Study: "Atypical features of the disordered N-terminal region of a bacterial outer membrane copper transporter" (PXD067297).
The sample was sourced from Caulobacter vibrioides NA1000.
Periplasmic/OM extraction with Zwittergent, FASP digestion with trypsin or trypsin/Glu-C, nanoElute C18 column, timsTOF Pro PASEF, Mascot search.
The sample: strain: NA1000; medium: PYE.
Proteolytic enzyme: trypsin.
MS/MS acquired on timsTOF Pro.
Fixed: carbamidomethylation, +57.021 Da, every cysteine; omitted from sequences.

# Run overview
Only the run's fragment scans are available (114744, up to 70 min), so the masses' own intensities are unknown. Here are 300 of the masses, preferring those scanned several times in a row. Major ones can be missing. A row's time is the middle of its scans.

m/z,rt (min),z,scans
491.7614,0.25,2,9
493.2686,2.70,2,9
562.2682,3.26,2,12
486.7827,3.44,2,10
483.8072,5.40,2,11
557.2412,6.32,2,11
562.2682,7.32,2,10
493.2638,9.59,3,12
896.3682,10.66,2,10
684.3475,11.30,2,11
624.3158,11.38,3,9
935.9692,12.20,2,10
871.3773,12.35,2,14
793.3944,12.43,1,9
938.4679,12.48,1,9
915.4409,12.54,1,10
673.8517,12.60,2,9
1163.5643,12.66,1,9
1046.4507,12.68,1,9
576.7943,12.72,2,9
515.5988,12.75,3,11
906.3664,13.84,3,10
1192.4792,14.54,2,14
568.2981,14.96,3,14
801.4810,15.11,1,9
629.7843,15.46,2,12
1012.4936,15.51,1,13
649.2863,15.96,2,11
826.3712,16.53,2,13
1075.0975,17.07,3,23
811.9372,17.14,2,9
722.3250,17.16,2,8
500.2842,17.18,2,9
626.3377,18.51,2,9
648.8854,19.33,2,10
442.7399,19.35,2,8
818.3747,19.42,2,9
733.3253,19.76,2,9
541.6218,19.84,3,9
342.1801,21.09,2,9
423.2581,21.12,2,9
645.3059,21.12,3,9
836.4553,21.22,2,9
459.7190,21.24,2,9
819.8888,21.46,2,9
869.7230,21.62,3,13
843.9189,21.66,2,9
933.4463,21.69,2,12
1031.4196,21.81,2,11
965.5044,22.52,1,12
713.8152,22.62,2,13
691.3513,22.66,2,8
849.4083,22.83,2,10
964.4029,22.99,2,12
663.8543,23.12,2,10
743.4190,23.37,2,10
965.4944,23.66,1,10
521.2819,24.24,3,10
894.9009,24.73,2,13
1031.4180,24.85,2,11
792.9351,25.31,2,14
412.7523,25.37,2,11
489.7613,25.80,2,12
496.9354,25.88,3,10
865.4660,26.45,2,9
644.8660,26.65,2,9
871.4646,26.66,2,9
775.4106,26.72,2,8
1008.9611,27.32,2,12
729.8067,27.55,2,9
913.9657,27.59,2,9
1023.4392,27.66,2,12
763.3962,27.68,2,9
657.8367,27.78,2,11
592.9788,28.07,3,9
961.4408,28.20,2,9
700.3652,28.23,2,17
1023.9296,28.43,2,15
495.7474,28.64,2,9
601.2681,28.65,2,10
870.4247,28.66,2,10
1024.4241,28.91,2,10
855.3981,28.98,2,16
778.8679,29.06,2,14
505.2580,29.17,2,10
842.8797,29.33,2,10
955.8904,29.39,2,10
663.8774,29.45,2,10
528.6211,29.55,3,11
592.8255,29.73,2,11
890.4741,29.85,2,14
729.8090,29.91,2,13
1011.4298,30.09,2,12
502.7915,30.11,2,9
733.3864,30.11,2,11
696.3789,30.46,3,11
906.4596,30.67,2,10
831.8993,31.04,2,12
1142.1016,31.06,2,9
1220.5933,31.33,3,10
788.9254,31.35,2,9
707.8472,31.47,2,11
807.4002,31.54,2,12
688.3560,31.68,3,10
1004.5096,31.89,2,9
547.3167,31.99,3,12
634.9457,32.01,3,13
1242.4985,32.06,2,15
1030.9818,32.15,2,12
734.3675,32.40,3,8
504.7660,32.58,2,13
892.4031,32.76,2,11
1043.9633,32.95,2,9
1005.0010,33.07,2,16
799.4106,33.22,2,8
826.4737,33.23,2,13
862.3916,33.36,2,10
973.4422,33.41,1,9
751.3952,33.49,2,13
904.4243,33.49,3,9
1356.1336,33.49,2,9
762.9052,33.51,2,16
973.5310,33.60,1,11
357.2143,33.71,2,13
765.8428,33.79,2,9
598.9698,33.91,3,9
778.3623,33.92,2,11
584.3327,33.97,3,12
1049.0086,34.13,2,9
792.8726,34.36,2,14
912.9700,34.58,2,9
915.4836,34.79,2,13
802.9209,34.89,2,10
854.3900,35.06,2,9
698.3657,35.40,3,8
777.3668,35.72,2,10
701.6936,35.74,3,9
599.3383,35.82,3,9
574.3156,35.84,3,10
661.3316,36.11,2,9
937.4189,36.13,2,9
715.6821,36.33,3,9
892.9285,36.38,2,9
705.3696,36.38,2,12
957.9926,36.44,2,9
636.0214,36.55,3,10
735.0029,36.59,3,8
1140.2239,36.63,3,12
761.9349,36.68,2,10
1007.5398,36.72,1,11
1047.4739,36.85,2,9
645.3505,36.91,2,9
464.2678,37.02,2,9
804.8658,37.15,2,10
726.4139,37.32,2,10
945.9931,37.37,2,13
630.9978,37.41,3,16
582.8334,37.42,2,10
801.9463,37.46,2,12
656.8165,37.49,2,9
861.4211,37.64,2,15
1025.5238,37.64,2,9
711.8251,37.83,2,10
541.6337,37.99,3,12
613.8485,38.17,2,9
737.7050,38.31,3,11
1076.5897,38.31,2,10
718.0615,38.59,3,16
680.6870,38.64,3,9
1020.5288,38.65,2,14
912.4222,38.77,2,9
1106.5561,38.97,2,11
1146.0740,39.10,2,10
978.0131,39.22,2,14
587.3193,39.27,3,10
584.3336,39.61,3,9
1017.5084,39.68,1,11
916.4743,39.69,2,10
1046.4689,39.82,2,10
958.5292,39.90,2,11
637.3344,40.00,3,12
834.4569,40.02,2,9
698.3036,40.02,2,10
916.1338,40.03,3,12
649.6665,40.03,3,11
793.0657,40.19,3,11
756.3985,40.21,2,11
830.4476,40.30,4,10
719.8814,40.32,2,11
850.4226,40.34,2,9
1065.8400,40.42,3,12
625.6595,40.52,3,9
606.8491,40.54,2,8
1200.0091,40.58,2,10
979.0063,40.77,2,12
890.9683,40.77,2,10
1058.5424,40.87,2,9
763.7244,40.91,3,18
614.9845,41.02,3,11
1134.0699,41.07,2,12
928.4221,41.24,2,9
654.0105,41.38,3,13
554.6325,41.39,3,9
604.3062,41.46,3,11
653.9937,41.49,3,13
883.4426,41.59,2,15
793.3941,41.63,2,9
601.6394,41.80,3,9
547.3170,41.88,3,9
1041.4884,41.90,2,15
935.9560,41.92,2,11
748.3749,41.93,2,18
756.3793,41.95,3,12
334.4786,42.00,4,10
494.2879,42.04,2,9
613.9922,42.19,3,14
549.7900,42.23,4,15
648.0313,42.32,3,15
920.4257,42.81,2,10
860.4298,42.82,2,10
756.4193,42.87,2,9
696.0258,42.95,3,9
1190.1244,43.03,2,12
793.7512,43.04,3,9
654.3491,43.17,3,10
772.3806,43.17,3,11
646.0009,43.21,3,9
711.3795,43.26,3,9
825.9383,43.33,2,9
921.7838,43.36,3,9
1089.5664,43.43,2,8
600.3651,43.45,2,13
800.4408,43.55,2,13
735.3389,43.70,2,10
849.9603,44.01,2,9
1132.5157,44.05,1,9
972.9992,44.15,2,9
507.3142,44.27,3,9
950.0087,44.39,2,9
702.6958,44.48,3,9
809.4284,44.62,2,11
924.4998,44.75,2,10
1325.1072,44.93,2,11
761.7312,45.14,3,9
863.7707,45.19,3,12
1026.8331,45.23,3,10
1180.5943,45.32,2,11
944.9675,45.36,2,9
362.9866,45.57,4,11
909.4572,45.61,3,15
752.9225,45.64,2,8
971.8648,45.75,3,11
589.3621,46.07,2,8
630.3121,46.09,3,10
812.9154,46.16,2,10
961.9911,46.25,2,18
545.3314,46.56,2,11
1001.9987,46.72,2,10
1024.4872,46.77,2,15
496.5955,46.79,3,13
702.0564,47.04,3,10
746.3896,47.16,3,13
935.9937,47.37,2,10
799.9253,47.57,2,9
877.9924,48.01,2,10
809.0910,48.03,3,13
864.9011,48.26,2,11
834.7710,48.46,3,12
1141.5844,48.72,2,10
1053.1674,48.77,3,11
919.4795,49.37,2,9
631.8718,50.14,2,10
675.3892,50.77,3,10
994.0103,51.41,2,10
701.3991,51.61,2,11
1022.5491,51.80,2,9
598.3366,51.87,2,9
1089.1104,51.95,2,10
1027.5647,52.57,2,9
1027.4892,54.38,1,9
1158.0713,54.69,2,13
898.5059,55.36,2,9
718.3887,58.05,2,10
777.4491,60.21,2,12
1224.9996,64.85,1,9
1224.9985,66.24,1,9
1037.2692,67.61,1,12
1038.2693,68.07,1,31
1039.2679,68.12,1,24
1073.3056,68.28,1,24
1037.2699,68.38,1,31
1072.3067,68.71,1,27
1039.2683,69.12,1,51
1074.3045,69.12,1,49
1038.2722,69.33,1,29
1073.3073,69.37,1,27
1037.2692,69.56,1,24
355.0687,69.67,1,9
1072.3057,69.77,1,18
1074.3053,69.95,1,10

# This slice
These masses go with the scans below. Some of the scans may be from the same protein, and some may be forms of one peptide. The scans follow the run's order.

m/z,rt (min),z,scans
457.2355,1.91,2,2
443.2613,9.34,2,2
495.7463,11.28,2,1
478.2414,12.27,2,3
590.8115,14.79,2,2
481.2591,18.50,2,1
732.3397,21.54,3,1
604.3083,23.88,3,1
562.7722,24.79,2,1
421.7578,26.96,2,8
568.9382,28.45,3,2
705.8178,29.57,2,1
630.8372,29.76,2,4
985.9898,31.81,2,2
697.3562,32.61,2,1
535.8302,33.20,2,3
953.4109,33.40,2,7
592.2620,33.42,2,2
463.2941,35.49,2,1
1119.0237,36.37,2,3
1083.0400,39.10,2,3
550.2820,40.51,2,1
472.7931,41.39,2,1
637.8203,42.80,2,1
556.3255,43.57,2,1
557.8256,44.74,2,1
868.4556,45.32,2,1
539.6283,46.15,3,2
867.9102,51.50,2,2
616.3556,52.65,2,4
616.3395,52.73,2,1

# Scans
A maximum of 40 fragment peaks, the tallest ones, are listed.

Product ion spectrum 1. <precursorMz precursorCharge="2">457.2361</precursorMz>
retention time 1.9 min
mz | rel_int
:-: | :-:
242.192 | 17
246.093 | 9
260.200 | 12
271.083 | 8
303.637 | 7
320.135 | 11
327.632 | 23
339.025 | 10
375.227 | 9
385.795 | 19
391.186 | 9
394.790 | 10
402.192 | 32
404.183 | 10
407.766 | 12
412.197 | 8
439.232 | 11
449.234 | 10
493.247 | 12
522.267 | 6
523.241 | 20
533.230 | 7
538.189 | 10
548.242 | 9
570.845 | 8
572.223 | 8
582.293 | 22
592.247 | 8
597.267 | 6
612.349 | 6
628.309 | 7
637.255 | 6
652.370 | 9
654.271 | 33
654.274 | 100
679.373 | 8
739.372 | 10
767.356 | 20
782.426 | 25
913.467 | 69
Interpreted peaks: 260.200 (y(2)) | 375.227 (y(3)) | 782.426 (y(6)) | 246.093 (b(2)) | 402.192 (b(3)) | 654.274 (b(5)) | 767.356 (b(6)) | 637.255 (b(5)-NH3) | 739.372 (a(6)) | 913.467 (prec) | 523.241 (internal NRHD)
Candidate: MNRHDLK
Assignment confidence: almost certain, 99%
Source protein: ASC-1 homology domain protein (CCNA_00804, A0A0H3C5L6)

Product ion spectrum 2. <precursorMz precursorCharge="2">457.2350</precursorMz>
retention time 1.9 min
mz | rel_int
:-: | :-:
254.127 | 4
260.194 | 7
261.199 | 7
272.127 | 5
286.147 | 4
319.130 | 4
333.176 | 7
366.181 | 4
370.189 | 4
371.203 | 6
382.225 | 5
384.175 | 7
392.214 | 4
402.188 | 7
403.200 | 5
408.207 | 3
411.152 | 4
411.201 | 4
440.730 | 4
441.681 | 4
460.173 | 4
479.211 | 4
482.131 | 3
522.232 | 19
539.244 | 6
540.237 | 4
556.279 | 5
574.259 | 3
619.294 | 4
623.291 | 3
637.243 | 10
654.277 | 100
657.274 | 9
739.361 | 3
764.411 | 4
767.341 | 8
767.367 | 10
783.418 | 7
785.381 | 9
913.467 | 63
Same precursor as scan 1 and at about the same time. The peaks in common include scan 1's b(3), b(5), b(6) and y(2).
Interpreted peaks: 260.194 (y(2)) | 402.188 (b(3)) | 539.244 (b(4)) | 654.277 (b(5)) | 767.367 (b(6)) | 764.411 (y(6)-H2O) | 384.175 (b(3)-H2O) | 637.243 (b(5)-NH3) | 319.130 (b(5)-NH3 2+) | 739.361 (a(6)) | 408.207 (internal NRH)
Candidate: MNRHDLK
Assignment confidence: highly likely, 90%
Source protein: ASC-1 homology domain protein (CCNA_00804, A0A0H3C5L6)

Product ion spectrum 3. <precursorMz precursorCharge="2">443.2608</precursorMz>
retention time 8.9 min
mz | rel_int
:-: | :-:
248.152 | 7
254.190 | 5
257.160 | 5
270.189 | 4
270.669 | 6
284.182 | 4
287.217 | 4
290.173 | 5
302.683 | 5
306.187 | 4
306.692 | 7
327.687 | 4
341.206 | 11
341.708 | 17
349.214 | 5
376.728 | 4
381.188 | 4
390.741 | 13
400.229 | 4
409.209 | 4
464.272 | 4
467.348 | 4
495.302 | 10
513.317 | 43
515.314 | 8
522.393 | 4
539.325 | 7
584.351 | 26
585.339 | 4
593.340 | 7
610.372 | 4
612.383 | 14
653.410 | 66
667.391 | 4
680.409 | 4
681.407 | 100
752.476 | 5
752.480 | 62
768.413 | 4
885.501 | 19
Interpreted peaks: 270.189 (b(2)) | 513.317 (b(4)) | 257.160 (b(4) 2+) | 610.372 (b(5)) | 681.407 (b(6)) | 341.206 (b(6) 2+) | 390.741 (b(7) 2+) | 495.302 (b(4)-H2O) | 248.152 (b(4)-H2O 2+) | 593.340 (b(5)-NH3) | 653.410 (a(6)) | 400.229 (internal RKD)
Candidate: IRKDPAVS
Assignment confidence: highly likely, 90%
Source protein: D-xylose 1-dehydrogenase (CCNA_03279, A0A0H3CBY5)

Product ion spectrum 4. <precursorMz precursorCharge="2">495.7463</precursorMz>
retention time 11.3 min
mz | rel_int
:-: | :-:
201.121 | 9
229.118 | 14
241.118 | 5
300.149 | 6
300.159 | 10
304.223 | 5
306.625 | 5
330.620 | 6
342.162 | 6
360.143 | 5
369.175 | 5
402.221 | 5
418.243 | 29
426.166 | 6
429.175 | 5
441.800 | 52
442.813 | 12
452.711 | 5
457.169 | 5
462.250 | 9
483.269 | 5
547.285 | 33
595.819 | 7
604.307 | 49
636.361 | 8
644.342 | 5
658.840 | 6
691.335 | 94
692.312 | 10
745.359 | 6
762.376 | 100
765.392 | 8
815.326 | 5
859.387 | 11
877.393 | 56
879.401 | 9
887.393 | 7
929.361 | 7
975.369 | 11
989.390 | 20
Interpreted peaks: 418.243 (y(4)) | 547.285 (y(5)) | 604.307 (y(6)) | 691.335 (y(7)) | 762.376 (y(8)) | 877.393 (y(9)) | 229.118 (b(2)) | 300.159 (b(3)) | 745.359 (y(8)-NH3) | 859.387 (y(9)-H2O) | 369.175 (b(4)-H2O) | 201.121 (a(2))
Candidate: LDASGETAAR
Assignment confidence: almost certain, 99%
Source protein: DNA mismatch repair protein MutS (mutS, Q9AC54)

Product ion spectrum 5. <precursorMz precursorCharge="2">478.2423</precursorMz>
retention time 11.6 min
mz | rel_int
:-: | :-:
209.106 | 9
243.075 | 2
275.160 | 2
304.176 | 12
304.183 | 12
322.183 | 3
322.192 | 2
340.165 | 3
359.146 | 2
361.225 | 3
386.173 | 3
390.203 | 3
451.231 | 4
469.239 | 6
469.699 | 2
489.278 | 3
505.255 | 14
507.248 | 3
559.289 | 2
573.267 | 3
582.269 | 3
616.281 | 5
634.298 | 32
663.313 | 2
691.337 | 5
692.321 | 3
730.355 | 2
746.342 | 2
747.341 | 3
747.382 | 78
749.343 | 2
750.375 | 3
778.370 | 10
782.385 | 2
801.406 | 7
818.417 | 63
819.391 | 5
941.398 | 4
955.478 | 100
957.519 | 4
Interpreted peaks: 505.255 (y(4)) | 634.298 (y(5)) | 747.382 (y(6)) | 818.417 (y(7)) | 209.106 (b(2)) | 322.183 (b(3)) | 451.231 (b(4)) | 582.269 (b(5)) | 616.281 (y(5)-H2O) | 730.355 (y(6)-NH3) | 304.176 (b(3)-H2O) | 692.321 (b(6)-H2O) | 469.239 (prec-H2O 2+) | 955.478 (prec)
Candidate: HAIEMQAR
Assignment confidence: almost certain, 99%
Source protein: 7-cyano-7-deazaguanine synthase (queC, B8H3X3)

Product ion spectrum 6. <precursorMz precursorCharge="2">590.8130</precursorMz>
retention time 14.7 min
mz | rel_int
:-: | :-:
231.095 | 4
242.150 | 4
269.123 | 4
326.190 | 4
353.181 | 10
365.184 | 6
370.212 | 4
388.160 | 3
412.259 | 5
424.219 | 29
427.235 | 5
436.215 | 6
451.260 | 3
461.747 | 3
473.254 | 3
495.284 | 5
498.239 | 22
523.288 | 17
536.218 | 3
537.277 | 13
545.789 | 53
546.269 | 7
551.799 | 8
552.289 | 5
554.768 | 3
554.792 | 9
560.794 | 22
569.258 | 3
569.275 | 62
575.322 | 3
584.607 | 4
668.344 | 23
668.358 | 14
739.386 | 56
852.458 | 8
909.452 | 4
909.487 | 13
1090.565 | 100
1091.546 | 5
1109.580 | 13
Interpreted peaks: 569.275 (y(5)) | 668.344 (y(6)) | 739.386 (y(7)) | 852.458 (y(8)) | 424.219 (b(4)-H2O)
Candidate: EQALAVDAHAR
Assignment confidence: less likely, 35%
Source protein: Ribonuclease VapC (vapC, A0A258CUE1), if the peptide is right

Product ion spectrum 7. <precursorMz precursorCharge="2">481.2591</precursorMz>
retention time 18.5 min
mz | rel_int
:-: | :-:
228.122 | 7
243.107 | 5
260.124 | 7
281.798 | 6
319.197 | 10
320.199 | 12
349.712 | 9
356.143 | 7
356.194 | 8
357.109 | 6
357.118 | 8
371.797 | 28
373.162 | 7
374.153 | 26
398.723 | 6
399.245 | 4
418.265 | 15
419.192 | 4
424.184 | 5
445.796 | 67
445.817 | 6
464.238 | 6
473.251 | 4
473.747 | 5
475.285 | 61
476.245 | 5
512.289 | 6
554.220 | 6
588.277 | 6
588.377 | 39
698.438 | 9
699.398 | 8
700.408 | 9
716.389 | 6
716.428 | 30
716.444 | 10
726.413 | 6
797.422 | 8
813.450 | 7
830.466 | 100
Interpreted peaks: 319.197 (y(3)) | 418.265 (y(4)) | 475.285 (y(5)) | 588.377 (y(6)) | 716.428 (y(7)) | 830.466 (y(8)) | 374.153 (b(3)) | 699.398 (y(7)-NH3) | 349.712 (y(7)-H2O 2+) | 813.450 (y(8)-NH3) | 356.143 (b(3)-H2O) | 357.118 (b(3)-NH3) | 243.107 (internal NQ) | 356.194 (internal NQL)
Candidate: MNQLGVTAK
Assignment confidence: almost certain, 99%
Source protein: D-xylose 1-dehydrogenase (CCNA_03279, A0A0H3CBY5)

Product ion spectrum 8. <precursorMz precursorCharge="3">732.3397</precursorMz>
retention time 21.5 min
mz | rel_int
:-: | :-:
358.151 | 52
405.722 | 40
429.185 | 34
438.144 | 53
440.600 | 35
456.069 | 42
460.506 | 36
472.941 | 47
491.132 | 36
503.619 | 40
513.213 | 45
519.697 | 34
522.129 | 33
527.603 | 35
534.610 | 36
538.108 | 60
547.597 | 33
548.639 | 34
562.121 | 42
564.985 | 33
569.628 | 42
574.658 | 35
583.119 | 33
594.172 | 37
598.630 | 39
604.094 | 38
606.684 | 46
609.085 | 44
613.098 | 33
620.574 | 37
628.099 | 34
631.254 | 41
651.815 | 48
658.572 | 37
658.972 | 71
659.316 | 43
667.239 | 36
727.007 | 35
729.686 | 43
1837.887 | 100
Interpreted peaks: 651.815 (y(12) 2+) | 1837.887 (y(17)) | 358.151 (b(3)) | 429.185 (b(4))
Candidate: YGHAEFTSDAEQYRPAPGAK
Assignment confidence: about even, 60%
Source protein: ER-bound oxygenase mpaB/mpaB'/Rubber oxygenase catalytic domain-containing protein (CCNA_00958, A0A0H3C887), if the peptide is right

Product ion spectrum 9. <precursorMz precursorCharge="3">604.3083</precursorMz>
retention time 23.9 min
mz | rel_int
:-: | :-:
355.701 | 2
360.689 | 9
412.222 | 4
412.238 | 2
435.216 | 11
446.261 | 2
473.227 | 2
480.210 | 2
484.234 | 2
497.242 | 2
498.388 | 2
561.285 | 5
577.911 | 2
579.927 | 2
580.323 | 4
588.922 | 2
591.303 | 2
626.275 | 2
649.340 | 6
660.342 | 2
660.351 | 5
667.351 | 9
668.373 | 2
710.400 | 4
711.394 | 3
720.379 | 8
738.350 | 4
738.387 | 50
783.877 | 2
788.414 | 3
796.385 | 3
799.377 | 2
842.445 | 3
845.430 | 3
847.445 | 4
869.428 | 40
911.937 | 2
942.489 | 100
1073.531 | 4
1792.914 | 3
Interpreted peaks: 446.261 (y(4)) | 561.285 (y(5)) | 660.351 (y(6)) | 788.414 (y(7)) | 845.430 (y(8)) | 942.489 (y(9)) | 1073.531 (y(10)) | 580.323 (b(6)) | 667.351 (b(7)) | 738.387 (b(8)) | 869.428 (b(9)) | 435.216 (b(9) 2+) | 649.340 (b(7)-H2O) | 720.379 (b(8)-H2O) | 360.689 (b(8)-H2O 2+) | 626.275 (internal PGQVDE)
Candidate: RPGTPASAMPGQVDEAVK
Assignment confidence: almost certain, 99%
Source protein: tRNA-2-methylthio-N(6)-dimethylallyladenosine synthase (miaB, A0A0H3C5U7)

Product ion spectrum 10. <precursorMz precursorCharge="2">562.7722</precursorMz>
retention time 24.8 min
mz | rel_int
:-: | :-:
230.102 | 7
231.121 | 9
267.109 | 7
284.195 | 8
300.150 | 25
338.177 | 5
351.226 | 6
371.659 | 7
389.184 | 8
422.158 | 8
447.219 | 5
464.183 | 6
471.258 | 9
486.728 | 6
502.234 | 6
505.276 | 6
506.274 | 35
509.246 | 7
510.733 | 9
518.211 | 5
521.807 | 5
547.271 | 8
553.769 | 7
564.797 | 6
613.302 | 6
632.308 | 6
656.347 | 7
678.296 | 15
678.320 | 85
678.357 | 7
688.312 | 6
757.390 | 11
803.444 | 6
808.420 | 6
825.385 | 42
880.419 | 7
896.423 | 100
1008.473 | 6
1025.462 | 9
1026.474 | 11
Interpreted peaks: 338.177 (y(2)) | 506.274 (y(4)) | 678.320 (y(6)) | 825.385 (y(7)) | 896.423 (y(8)) | 1025.462 (y(9)) | 300.150 (b(3)) | 447.219 (b(4)) | 553.769 (prec-H2O 2+)
Candidate: VEAFDGPAYR
Assignment confidence: almost certain, 99%
Source protein: ARO8 family aminotransferase/HTH DNA-binding protein (CCNA_03215, A0A0H3CE95)

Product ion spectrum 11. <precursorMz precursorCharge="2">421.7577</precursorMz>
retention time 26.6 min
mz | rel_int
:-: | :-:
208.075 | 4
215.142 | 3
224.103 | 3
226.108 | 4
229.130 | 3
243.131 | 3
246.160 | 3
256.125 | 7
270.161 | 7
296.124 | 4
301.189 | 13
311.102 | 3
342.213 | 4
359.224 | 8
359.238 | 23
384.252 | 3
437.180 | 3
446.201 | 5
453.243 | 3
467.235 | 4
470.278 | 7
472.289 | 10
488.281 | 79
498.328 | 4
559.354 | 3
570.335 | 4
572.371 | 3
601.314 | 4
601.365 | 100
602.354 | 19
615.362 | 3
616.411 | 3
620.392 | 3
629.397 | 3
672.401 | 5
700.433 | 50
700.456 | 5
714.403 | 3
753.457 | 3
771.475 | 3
Interpreted peaks: 359.238 (y(3)) | 488.281 (y(4)) | 601.365 (y(5)) | 301.189 (y(5) 2+) | 700.433 (y(6)) | 771.475 (y(7)) | 229.130 (y(2)-NH3) | 342.213 (y(3)-NH3) | 470.278 (y(4)-H2O) | 753.457 (y(7)-H2O) | 243.131 (internal IE)
Candidate: AAVIEIAR
Assignment confidence: almost certain, 99%
Source protein: ARO8 family aminotransferase/HTH DNA-binding protein (CCNA_03215, A0A0H3CE95)

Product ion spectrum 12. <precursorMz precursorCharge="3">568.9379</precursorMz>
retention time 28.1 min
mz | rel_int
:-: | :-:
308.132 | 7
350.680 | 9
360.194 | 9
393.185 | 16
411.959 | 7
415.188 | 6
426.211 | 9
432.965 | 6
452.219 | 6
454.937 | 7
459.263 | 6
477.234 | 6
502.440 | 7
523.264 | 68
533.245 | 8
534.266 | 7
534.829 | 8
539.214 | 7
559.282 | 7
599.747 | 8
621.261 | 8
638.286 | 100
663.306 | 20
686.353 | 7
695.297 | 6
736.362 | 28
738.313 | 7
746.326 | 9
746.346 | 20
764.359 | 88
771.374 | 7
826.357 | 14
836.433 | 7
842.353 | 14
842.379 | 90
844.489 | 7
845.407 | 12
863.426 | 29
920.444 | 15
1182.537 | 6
Interpreted peaks: 360.194 (y(3)) | 523.264 (y(4)) | 638.286 (y(5)) | 393.185 (y(6) 2+) | 842.379 (y(7)) | 771.374 (y(13) 2+) | 534.266 (b(4)) | 663.306 (b(5)) | 764.359 (b(6)) | 863.426 (b(7)) | 920.444 (b(8)) | 1182.537 (b(10)) | 621.261 (y(5)-NH3) | 746.346 (b(6)-H2O) | 845.407 (b(7)-H2O) | 452.219 (b(8)-NH3 2+) | 736.362 (a(6))
Candidate: YDRVETVGFDYGQR
Assignment confidence: almost certain, 99%
Source protein: 7-cyano-7-deazaguanine synthase (queC, B8H3X3)

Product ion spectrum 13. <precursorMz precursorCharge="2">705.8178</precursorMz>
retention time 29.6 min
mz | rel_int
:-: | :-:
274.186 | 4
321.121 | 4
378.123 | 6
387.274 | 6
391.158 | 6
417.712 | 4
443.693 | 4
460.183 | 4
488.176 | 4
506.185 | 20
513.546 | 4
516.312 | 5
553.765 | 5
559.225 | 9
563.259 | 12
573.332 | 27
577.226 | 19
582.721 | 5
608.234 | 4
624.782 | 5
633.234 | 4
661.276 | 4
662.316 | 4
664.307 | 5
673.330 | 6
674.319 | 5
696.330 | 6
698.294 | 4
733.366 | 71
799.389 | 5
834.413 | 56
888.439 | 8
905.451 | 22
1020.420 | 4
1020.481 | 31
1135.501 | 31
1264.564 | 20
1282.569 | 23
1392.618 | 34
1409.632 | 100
Interpreted peaks: 274.186 (y(2)) | 387.274 (y(3)) | 516.312 (y(4)) | 573.332 (y(5)) | 733.366 (y(6)) | 834.413 (y(7)) | 417.712 (y(7) 2+) | 905.451 (y(8)) | 1020.481 (y(9)) | 1135.501 (y(10)) | 1282.569 (y(11)) | 391.158 (b(4)) | 506.185 (b(5)) | 577.226 (b(6)) | 1264.564 (y(11)-H2O) | 488.176 (b(5)-H2O) | 460.183 (internal CGEL)
Candidate: AGFDDATCGELVR
Assignment confidence: almost certain, 99%
Source protein: ER-bound oxygenase mpaB/mpaB'/Rubber oxygenase catalytic domain-containing protein (CCNA_00958, A0A0H3C887)

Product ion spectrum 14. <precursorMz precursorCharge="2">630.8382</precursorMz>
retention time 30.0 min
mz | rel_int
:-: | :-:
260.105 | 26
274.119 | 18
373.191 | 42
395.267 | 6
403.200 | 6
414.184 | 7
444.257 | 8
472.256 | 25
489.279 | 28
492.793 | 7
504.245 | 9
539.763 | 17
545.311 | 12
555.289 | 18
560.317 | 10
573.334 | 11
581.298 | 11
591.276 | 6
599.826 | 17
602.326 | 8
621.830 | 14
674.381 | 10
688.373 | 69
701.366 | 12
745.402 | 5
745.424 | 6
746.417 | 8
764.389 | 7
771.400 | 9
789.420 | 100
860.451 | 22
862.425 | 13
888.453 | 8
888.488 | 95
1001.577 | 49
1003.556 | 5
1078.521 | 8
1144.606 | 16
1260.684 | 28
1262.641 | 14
Interpreted peaks: 489.279 (y(5)) | 560.317 (y(6)) | 688.373 (y(8)) | 789.420 (y(9)) | 888.488 (y(10)) | 1001.577 (y(11)) | 581.298 (y(12) 2+) | 260.105 (b(2)) | 373.191 (b(3)) | 472.256 (b(4)) | 701.366 (b(7)) | 771.400 (y(9)-H2O) | 555.289 (b(5)-H2O) | 621.830 (prec-H2O 2+)
Candidate: VCIVTGAASGLGR
Assignment confidence: almost certain, 99%
Source protein: D-xylose 1-dehydrogenase (CCNA_03279, A0A0H3CBY5)

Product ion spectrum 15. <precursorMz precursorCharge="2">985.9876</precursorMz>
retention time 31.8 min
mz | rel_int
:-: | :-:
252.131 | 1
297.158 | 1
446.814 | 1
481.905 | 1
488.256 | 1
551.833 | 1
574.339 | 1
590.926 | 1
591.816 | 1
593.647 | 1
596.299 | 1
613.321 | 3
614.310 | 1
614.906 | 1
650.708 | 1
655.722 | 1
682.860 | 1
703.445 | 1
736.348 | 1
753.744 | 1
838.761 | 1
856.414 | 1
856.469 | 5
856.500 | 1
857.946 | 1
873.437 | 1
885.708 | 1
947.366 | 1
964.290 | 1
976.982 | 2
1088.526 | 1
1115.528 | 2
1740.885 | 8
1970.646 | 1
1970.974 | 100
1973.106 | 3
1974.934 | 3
Interpreted peaks: 574.339 (y(5)) | 856.469 (y(9)) | 614.310 (y(12) 2+) | 1740.885 (y(17)) | 613.321 (b(6)) | 1115.528 (b(10)) | 488.256 (y(10)-H2O 2+) | 976.982 (prec-H2O 2+) | 1970.974 (prec)
Candidate: TEPATLMAYHPGAGSLAQR
Assignment confidence: highly likely, 90%
Source protein: ARO8 family aminotransferase/HTH DNA-binding protein (CCNA_03215, A0A0H3CE95)

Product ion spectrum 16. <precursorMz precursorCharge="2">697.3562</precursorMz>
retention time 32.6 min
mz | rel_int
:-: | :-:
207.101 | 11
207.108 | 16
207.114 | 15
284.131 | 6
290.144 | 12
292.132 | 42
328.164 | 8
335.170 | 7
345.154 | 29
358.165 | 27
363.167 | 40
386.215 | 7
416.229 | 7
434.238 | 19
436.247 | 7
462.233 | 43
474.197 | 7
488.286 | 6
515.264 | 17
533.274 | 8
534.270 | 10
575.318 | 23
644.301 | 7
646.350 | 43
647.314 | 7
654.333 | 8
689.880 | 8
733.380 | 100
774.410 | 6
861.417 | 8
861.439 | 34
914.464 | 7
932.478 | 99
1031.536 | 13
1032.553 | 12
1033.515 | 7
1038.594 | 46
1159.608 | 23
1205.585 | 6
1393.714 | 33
Interpreted peaks: 290.144 (y(2)) | 575.318 (y(5)) | 646.350 (y(6)) | 733.380 (y(7)) | 861.439 (y(8)) | 1031.536 (y(10)) | 1159.608 (y(12)) | 292.132 (b(3)) | 363.167 (b(4)) | 462.233 (b(5)) | 533.274 (b(6)) | 932.478 (b(10)) | 1033.515 (b(11)) | 345.154 (b(4)-H2O) | 515.264 (b(6)-H2O) | 644.301 (b(7)-NH3) | 914.464 (b(10)-H2O) | 207.114 (a(2)) | 335.170 (a(4)) | 434.238 (a(5))
Candidate: SFGAVAQSALTADR
Assignment confidence: almost certain, 99%
Source protein: 7-cyano-7-deazaguanine synthase (queC, B8H3X3)

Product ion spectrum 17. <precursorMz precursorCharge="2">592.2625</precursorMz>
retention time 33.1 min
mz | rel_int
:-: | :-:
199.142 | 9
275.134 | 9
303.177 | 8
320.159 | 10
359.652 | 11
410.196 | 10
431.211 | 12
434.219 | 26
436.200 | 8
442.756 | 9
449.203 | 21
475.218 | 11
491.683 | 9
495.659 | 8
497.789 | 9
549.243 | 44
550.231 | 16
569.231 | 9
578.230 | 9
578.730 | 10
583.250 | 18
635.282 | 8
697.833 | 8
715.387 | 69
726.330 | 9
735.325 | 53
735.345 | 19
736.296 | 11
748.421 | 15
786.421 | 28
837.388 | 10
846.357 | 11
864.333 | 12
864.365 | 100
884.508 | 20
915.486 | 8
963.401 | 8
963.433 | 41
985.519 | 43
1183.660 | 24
Interpreted peaks: 303.177 (y(3)) | 434.219 (y(4)) | 549.243 (y(5)) | 735.325 (y(6)) | 864.365 (y(7)) | 963.433 (y(8)) | 320.159 (b(3)) | 449.203 (b(4)) | 635.282 (b(5)) | 359.652 (y(6)-NH3 2+) | 846.357 (y(7)-H2O)
Candidate: GYVEWDMAGR
Assignment confidence: almost certain, 99%
Source protein: 7-cyano-7-deazaguanine synthase (queC, B8H3X3)

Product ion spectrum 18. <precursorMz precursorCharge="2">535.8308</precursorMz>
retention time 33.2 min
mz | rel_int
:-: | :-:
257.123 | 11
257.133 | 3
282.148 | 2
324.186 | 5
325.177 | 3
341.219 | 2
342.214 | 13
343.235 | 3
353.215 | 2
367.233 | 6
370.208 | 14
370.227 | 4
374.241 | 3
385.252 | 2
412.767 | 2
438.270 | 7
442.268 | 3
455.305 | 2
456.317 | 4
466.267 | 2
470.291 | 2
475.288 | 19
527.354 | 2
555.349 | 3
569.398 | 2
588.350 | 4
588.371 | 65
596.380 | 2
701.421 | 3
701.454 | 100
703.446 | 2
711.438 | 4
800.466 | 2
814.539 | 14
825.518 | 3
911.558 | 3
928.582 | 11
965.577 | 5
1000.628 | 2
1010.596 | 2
Interpreted peaks: 374.241 (y(4)) | 475.288 (y(5)) | 588.371 (y(6)) | 701.454 (y(7)) | 814.539 (y(8)) | 928.582 (y(9)) | 257.123 (b(3)) | 370.208 (b(4)) | 596.380 (b(6)) | 911.558 (y(9)-NH3) | 466.267 (b(5)-NH3) | 342.214 (a(4)) | 341.219 (internal NII)
Candidate: AANIILTGVAK
Assignment confidence: almost certain, 99%
Source protein: D-xylose 1-dehydrogenase (CCNA_03279, A0A0H3CBY5)

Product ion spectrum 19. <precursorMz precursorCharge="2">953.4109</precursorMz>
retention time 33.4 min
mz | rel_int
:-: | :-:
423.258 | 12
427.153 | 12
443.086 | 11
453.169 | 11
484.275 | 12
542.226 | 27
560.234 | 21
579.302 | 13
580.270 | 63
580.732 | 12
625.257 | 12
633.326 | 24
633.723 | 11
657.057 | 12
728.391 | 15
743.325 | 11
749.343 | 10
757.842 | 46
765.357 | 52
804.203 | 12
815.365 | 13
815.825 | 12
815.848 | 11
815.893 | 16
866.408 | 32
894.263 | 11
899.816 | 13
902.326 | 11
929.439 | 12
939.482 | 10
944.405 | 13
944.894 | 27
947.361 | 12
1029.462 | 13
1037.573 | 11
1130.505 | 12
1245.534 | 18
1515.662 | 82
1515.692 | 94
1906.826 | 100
Interpreted peaks: 580.270 (y(4)) | 765.357 (y(6)) | 866.408 (y(7)) | 1029.462 (y(8)) | 1130.505 (y(9)) | 1245.534 (y(10)) | 757.842 (y(13) 2+) | 815.365 (y(14) 2+) | 560.234 (b(5)) | 542.226 (b(5)-H2O) | 944.405 (prec-H2O 2+) | 944.894 (prec-NH3 2+)
Candidate: EFDPATDTYTGQFEER
Assignment confidence: almost certain, 99%
Source protein: ASC-1 homology domain protein (CCNA_00804, A0A0H3C5L6)

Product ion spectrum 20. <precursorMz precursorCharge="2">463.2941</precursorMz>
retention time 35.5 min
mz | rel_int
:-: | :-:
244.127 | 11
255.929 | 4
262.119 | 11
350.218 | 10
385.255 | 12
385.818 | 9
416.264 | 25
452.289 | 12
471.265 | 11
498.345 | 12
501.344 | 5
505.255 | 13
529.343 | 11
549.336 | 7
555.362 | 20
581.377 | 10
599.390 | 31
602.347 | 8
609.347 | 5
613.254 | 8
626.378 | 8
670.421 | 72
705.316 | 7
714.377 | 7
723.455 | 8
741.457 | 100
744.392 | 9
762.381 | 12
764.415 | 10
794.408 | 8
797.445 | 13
Interpreted peaks: 385.255 (y(3)) | 498.345 (y(4)) | 599.390 (y(5)) | 670.421 (y(6)) | 741.457 (y(7)) | 581.377 (y(5)-H2O) | 723.455 (y(7)-H2O) | 244.127 (internal AAT)
Candidate: ALAATLLPR
Assignment confidence: almost certain, 99%
Source protein: ARO8 family aminotransferase/HTH DNA-binding protein (CCNA_03215, A0A0H3CE95)

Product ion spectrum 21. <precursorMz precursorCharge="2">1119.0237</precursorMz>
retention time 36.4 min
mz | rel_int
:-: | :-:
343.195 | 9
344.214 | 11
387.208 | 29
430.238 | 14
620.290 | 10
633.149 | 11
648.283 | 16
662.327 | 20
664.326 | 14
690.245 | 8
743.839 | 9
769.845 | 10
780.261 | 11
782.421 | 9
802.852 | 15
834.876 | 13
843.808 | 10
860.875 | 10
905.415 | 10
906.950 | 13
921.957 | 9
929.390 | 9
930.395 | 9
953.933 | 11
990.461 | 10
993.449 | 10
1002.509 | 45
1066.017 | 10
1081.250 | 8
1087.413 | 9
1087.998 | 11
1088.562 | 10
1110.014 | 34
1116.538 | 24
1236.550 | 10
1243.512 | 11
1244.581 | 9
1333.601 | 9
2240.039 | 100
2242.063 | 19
Interpreted peaks: 430.238 (y(4)) | 662.327 (y(6)) | 1002.509 (y(10)) | 1116.538 (y(11)) | 1244.581 (y(12)) | 387.208 (b(3)) | 648.283 (b(5)) | 993.449 (b(8)) | 620.290 (a(5)) | 1110.014 (prec-H2O 2+)
Candidate: LICCTPTFQNPTAATMSPAR
Assignment confidence: highly likely, 90%
Source protein: ARO8 family aminotransferase/HTH DNA-binding protein (CCNA_03215, A0A0H3CE95)

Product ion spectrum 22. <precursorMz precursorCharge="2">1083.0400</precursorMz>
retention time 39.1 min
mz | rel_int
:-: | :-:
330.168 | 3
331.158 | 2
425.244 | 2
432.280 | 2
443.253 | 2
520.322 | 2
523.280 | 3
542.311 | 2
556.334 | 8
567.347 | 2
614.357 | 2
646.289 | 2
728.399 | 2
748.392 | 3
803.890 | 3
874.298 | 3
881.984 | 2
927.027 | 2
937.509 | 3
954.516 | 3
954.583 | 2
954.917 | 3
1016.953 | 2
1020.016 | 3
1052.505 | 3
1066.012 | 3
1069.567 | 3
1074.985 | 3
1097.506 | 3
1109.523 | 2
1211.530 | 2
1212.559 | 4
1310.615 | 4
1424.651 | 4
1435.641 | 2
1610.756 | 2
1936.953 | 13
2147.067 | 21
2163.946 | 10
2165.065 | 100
Interpreted peaks: 432.280 (y(4)) | 748.392 (y(8)) | 1097.506 (y(11)) | 1211.530 (y(12)) | 1310.615 (y(13)) | 1424.651 (y(14)) | 1936.953 (y(19)) | 330.168 (b(3)) | 443.253 (b(4)) | 556.334 (b(5)) | 954.516 (b(9)) | 425.244 (b(4)-H2O) | 937.509 (b(9)-NH3) | 2165.065 (prec)
Candidate: EVTLLGQNVNAYDGDGSTLAK
Assignment confidence: almost certain, 99%
Source protein: tRNA-2-methylthio-N(6)-dimethylallyladenosine synthase (miaB, A0A0H3C5U7)

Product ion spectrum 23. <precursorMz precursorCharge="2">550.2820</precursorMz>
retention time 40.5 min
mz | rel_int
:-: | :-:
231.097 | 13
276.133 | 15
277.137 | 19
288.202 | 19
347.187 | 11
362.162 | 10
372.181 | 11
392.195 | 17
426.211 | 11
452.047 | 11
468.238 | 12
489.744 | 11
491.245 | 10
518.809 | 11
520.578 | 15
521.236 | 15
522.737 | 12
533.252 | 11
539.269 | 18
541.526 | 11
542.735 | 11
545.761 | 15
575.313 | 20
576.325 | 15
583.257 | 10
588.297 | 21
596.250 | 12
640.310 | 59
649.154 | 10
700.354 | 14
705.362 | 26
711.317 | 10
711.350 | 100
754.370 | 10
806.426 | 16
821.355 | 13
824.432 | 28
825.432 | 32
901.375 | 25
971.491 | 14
Interpreted peaks: 392.195 (y(3)) | 539.269 (y(4)) | 640.310 (y(5)) | 711.350 (y(6)) | 824.432 (y(7)) | 971.491 (y(8)) | 276.133 (b(3)) | 806.426 (y(7)-H2O)
Candidate: GAFIATFMNK
Assignment confidence: almost certain, 99%
Source protein: ER-bound oxygenase mpaB/mpaB'/Rubber oxygenase catalytic domain-containing protein (CCNA_00958, A0A0H3C887)

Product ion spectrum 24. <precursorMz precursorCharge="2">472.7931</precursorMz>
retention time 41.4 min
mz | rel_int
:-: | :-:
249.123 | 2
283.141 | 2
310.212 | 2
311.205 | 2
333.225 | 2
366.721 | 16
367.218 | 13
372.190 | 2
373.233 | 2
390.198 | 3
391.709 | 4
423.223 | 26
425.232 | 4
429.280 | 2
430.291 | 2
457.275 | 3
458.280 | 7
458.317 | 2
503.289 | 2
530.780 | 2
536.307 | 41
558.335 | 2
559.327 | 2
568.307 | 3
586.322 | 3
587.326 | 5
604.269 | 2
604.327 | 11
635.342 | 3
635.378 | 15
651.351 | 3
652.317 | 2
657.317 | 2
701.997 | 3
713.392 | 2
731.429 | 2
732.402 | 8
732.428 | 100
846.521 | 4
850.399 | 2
Interpreted peaks: 423.223 (y(3)) | 536.307 (y(4)) | 635.378 (y(5)) | 732.428 (y(6)) | 366.721 (y(6) 2+) | 310.212 (b(3)) | 586.322 (internal PVLFE)
Candidate: VLPVLFEK
Assignment confidence: almost certain, 99%
Source protein: tRNA-2-methylthio-N(6)-dimethylallyladenosine synthase (miaB, A0A0H3C5U7)

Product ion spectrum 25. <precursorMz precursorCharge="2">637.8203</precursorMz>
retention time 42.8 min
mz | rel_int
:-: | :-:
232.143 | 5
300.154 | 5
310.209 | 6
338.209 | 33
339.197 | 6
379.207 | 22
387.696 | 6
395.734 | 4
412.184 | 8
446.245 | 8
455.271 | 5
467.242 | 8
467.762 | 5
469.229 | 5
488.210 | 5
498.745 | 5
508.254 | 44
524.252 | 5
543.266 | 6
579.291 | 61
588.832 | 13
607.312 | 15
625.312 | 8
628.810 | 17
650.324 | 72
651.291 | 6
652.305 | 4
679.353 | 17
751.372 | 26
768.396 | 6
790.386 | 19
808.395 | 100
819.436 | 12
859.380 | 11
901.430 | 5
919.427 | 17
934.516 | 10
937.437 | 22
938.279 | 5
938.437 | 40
Interpreted peaks: 232.143 (y(2)) | 379.207 (y(3)) | 508.254 (y(4)) | 579.291 (y(5)) | 650.324 (y(6)) | 751.372 (y(7)) | 808.395 (y(8)) | 937.437 (y(9)) | 469.229 (y(9) 2+) | 338.209 (b(3)) | 467.242 (b(4)) | 625.312 (b(6)) | 790.386 (y(8)-H2O) | 919.427 (y(9)-H2O) | 607.312 (b(6)-H2O) | 310.209 (a(3)) | 628.810 (prec-H2O 2+) | 300.154 (internal IEG)
Candidate: (pyro)-QLIEGTAAEFGR
Assignment confidence: almost certain, 99%
Source protein: D-xylose 1-dehydrogenase (CCNA_03279, A0A0H3CBY5)

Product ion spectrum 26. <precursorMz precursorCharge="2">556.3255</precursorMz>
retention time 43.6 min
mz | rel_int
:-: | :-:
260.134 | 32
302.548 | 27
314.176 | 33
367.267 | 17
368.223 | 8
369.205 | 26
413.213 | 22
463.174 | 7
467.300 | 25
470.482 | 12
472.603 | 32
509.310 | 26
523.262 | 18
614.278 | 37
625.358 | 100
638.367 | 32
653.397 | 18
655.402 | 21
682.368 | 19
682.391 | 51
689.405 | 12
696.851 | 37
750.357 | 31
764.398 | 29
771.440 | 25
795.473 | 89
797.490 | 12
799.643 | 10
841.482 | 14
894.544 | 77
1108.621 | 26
Interpreted peaks: 625.358 (b(5)) | 682.368 (b(6)) | 795.473 (b(7))
Candidate: AFLHRGIAAR
Assignment confidence: less likely, 35%
Source protein: Small heat shock protein (CCNA_03706, A0A0H3CE27), if the peptide is right

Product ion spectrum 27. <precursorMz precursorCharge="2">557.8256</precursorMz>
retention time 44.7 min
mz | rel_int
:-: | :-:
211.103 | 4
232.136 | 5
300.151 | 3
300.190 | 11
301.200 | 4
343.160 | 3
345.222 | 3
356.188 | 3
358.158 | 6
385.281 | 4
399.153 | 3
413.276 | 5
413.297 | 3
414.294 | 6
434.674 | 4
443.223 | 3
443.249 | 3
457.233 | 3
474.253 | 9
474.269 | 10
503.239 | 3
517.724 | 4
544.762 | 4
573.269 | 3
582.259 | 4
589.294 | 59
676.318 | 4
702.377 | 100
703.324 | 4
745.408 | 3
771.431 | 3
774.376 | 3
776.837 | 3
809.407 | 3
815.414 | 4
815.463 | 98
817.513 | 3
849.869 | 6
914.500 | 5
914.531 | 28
Interpreted peaks: 345.222 (y(3)) | 474.269 (y(4)) | 589.294 (y(5)) | 702.377 (y(6)) | 815.463 (y(7)) | 914.531 (y(8)) | 300.190 (b(3)) | 413.276 (b(4)) | 385.281 (a(4))
Candidate: SLVILDEIGR
Assignment confidence: almost certain, 99%
Source protein: DNA mismatch repair protein MutS (mutS, Q9AC54)

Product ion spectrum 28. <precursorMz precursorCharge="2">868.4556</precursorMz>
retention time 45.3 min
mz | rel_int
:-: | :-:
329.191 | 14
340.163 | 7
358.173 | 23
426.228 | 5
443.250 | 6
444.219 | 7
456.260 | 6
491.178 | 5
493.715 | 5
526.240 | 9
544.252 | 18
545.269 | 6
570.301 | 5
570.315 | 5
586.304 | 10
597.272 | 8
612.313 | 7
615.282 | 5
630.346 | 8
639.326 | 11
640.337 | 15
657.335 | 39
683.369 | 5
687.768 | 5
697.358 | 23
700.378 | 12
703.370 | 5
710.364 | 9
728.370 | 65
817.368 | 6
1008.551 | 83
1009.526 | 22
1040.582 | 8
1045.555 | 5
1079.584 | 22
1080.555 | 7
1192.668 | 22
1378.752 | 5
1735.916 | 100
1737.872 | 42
Interpreted peaks: 329.191 (y(3)) | 444.219 (y(4)) | 640.337 (y(6)) | 697.358 (y(7)) | 456.260 (y(9) 2+) | 1008.551 (y(10)) | 1079.584 (y(11)) | 1192.668 (y(12)) | 1378.752 (y(13)) | 358.173 (b(5)) | 544.252 (b(6)) | 657.335 (b(7)) | 728.370 (b(8)) | 340.163 (b(5)-H2O) | 526.240 (b(6)-H2O) | 639.326 (b(7)-H2O) | 710.364 (b(8)-H2O) | 700.378 (a(8)) | 1735.916 (prec)
Candidate: SAGAAWLAPTLGPVDPGR
Assignment confidence: almost certain, 99%
Source protein: ARO8 family aminotransferase/HTH DNA-binding protein (CCNA_03215, A0A0H3CE95)

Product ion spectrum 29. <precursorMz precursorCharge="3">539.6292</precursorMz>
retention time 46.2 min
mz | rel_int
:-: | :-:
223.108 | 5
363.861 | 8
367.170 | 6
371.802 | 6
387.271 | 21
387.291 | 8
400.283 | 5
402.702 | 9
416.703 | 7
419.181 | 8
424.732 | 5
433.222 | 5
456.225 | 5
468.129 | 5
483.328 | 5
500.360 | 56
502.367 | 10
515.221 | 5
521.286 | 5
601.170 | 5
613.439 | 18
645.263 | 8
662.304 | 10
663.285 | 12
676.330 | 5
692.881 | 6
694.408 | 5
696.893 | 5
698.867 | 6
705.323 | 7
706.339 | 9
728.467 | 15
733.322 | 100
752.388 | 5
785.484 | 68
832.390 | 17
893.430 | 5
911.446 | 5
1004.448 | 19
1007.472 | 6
Interpreted peaks: 387.271 (y(3)) | 500.360 (y(4)) | 613.439 (y(5)) | 728.467 (y(6)) | 785.484 (y(7)) | 694.408 (y(12) 2+) | 515.221 (b(4)) | 733.322 (b(6)) | 367.170 (b(6) 2+) | 832.390 (b(7)) | 416.703 (b(7) 2+) | 1004.448 (b(9)) | 483.328 (y(4)-NH3) | 645.263 (b(5)-NH3) | 433.222 (internal REF)
Candidate: NDREFAVGDILVLR
Assignment confidence: almost certain, 99%
Source protein: ASC-1 homology domain protein (CCNA_00804, A0A0H3C5L6)

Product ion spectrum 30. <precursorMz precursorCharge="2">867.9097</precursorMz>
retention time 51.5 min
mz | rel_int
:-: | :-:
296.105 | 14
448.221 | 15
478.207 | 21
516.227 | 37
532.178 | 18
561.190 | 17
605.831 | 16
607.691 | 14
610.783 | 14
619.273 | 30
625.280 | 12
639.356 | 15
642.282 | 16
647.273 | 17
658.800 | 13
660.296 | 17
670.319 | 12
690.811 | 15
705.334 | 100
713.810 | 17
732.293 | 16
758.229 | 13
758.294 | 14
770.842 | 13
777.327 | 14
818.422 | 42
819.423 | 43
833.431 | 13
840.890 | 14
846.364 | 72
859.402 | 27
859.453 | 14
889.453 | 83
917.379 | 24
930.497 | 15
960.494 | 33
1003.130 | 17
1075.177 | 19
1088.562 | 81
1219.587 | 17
Interpreted peaks: 478.207 (y(4)) | 705.334 (y(6)) | 818.422 (y(7)) | 889.453 (y(8)) | 960.494 (y(9)) | 1088.562 (y(10)) | 1219.587 (y(11)) | 516.227 (b(5)) | 647.273 (b(6)) | 846.364 (b(8)) | 758.294 (b(7)-NH3) | 619.273 (a(6)) | 859.402 (prec-NH3 2+) | 819.423 (y(7) iso1)
Candidate: DTLDAMQAALNLGMDR
Assignment confidence: highly likely, 90%
Source protein: 7-cyano-7-deazaguanine synthase (queC, B8H3X3)

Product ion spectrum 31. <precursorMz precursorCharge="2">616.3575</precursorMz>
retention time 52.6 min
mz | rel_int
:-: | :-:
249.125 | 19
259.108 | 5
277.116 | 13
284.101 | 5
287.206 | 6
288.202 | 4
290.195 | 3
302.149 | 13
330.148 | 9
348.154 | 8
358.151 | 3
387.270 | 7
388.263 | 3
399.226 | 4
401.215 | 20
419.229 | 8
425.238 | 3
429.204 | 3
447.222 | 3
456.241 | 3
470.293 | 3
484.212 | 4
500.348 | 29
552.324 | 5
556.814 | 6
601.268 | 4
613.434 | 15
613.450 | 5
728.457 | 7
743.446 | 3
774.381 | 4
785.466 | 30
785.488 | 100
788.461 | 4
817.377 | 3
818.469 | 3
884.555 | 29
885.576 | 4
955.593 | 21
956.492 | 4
Relative to scan 29, the neutral mass is about 385.17 Da lighter. Shared peaks include that scan's y(3), y(4), y(5), y(6) and y(7). Shifted by that mass: that scan's b(6) to 348.154 (b(3) here), b(7) to 447.222 (b(4) here).
Interpreted peaks: 288.202 (y(2)) | 387.270 (y(3)) | 500.348 (y(4)) | 613.434 (y(5)) | 728.457 (y(6)) | 785.488 (y(7)) | 884.555 (y(8)) | 955.593 (y(9)) | 277.116 (b(2)) | 348.154 (b(3)) | 447.222 (b(4)) | 259.108 (b(2)-H2O) | 330.148 (b(3)-H2O) | 601.268 (b(6)-H2O) | 249.125 (a(2)) | 419.229 (a(4))
Candidate: EFAVGDILVLR
Assignment confidence: almost certain, 99%
Source protein: ASC-1 homology domain protein (CCNA_00804, A0A0H3C5L6)

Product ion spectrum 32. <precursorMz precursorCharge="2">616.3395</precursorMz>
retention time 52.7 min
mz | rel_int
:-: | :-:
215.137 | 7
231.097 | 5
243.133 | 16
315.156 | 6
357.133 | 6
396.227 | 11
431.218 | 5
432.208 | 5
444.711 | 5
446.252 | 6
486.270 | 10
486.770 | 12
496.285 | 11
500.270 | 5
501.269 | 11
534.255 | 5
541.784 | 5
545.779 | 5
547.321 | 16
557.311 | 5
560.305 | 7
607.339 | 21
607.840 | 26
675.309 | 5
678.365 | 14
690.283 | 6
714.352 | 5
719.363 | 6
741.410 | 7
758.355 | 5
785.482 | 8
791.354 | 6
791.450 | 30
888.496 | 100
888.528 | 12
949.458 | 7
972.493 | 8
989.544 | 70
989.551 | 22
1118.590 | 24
Interpreted peaks: 547.321 (y(4)) | 678.365 (y(5)) | 791.450 (y(6)) | 396.227 (y(6) 2+) | 888.496 (y(7)) | 989.551 (y(8)) | 1118.590 (y(9)) | 243.133 (b(2)) | 486.270 (y(8)-H2O 2+) | 486.770 (y(8)-NH3 2+) | 215.137 (a(2)) | 607.339 (prec-H2O 2+) | 607.840 (prec-NH3 2+) | 231.097 (internal ET)
Candidate: IETPLMWLTK
Assignment confidence: almost certain, 99%
Source protein: 7-cyano-7-deazaguanine synthase (queC, B8H3X3)

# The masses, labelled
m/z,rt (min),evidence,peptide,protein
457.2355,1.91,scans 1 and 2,MNRHDLK,ASC-1 homology domain protein (A0A0H3C5L6)
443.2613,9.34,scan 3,IRKDPAVS,D-xylose 1-dehydrogenase (A0A0H3CBY5)
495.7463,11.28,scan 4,LDASGETAAR,mutS
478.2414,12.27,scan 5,HAIEMQAR,queC
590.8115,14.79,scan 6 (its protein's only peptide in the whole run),EQALAVDAHAR (only a guess),"vapC, if the peptide is right (rests on one peptide)"
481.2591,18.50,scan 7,MNQLGVTAK,D-xylose 1-dehydrogenase (A0A0H3CBY5)
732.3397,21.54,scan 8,YGHAEFTSDAEQYRPAPGAK (uncertain),"ER-bound oxygenase mpaB/mpaB'/Rubber oxygenase catalytic domain-containing protein (A0A0H3C887), if the peptide is right"
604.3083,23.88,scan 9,RPGTPASAMPGQVDEAVK,miaB
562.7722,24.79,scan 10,VEAFDGPAYR,ARO8 family aminotransferase/HTH DNA-binding protein (A0A0H3CE95)
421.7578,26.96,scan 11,AAVIEIAR,ARO8 family aminotransferase/HTH DNA-binding protein (A0A0H3CE95)
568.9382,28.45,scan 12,YDRVETVGFDYGQR,queC
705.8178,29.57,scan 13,AGFDDATCGELVR,ER-bound oxygenase mpaB/mpaB'/Rubber oxygenase catalytic domain-containing protein (A0A0H3C887)
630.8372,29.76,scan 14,VCIVTGAASGLGR,D-xylose 1-dehydrogenase (A0A0H3CBY5)
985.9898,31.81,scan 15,TEPATLMAYHPGAGSLAQR,ARO8 family aminotransferase/HTH DNA-binding protein (A0A0H3CE95)
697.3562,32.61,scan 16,SFGAVAQSALTADR,queC
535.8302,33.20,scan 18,AANIILTGVAK,D-xylose 1-dehydrogenase (A0A0H3CBY5)
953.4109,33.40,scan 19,EFDPATDTYTGQFEER,ASC-1 homology domain protein (A0A0H3C5L6)
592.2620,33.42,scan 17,GYVEWDMAGR,queC
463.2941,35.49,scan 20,ALAATLLPR,ARO8 family aminotransferase/HTH DNA-binding protein (A0A0H3CE95)
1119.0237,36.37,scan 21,LICCTPTFQNPTAATMSPAR,ARO8 family aminotransferase/HTH DNA-binding protein (A0A0H3CE95)
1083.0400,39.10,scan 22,EVTLLGQNVNAYDGDGSTLAK,miaB
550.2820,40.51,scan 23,GAFIATFMNK,ER-bound oxygenase mpaB/mpaB'/Rubber oxygenase catalytic domain-containing protein (A0A0H3C887)
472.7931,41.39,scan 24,VLPVLFEK,miaB
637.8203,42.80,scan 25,(pyro)-QLIEGTAAEFGR,D-xylose 1-dehydrogenase (A0A0H3CBY5)
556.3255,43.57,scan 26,AFLHRGIAAR (only a guess),"Small heat shock protein (A0A0H3CE27), if the peptide is right"
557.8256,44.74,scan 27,SLVILDEIGR,mutS
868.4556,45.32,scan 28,SAGAAWLAPTLGPVDPGR,ARO8 family aminotransferase/HTH DNA-binding protein (A0A0H3CE95)
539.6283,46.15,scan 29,NDREFAVGDILVLR,ASC-1 homology domain protein (A0A0H3C5L6)
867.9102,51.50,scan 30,DTLDAMQAALNLGMDR,queC
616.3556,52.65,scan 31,EFAVGDILVLR,ASC-1 homology domain protein (A0A0H3C5L6)
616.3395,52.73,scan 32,IETPLMWLTK,queC

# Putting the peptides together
- Scans 1, 2, 19, 29 and 31: 4 peptides of ASC-1 homology domain protein (CCNA_00804, A0A0H3C5L6). These scans cover residues 1-7 and 28-57 of its 161 residues.
- Scans 3, 7, 14, 18 and 25: 5 peptides of D-xylose 1-dehydrogenase (CCNA_03279, A0A0H3CBY5). These scans cover residues 10-22, 52-60, 74-85, 222-232 and 271-278 of its 278 residues.
- Scans 4 and 27: 2 peptides of DNA mismatch repair protein MutS (mutS, Q9AC54). These scans cover residues 640-649 and 729-738 of its 903 residues.
- Scans 5, 12, 16, 17, 30 and 32: 6 peptides of 7-cyano-7-deazaguanine synthase (queC, B8H3X3). These scans cover residues 30-51, 79-92, 147-162, 166-175 and 228-237 of its 242 residues.
- Scans 9, 22 and 24: 3 peptides of tRNA-2-methylthio-N(6)-dimethylallyladenosine synthase (miaB, A0A0H3C5U7). These scans cover residues 203-223, 344-361 and 387-394 of its 448 residues.
- Scans 10, 11, 15, 20, 21 and 28: 6 peptides of ARO8 family aminotransferase/HTH DNA-binding protein (CCNA_03215, A0A0H3CE95). These scans cover residues 41-50, 153-189, 261-280, 282-289 and 393-401 of its 471 residues.
- Scans 13 and 23: 2 peptides of ER-bound oxygenase mpaB/mpaB'/Rubber oxygenase catalytic domain-containing protein (CCNA_00958, A0A0H3C887). These scans cover residues 148-157 and 307-319 of its 440 residues. Scan 8 may belong here too.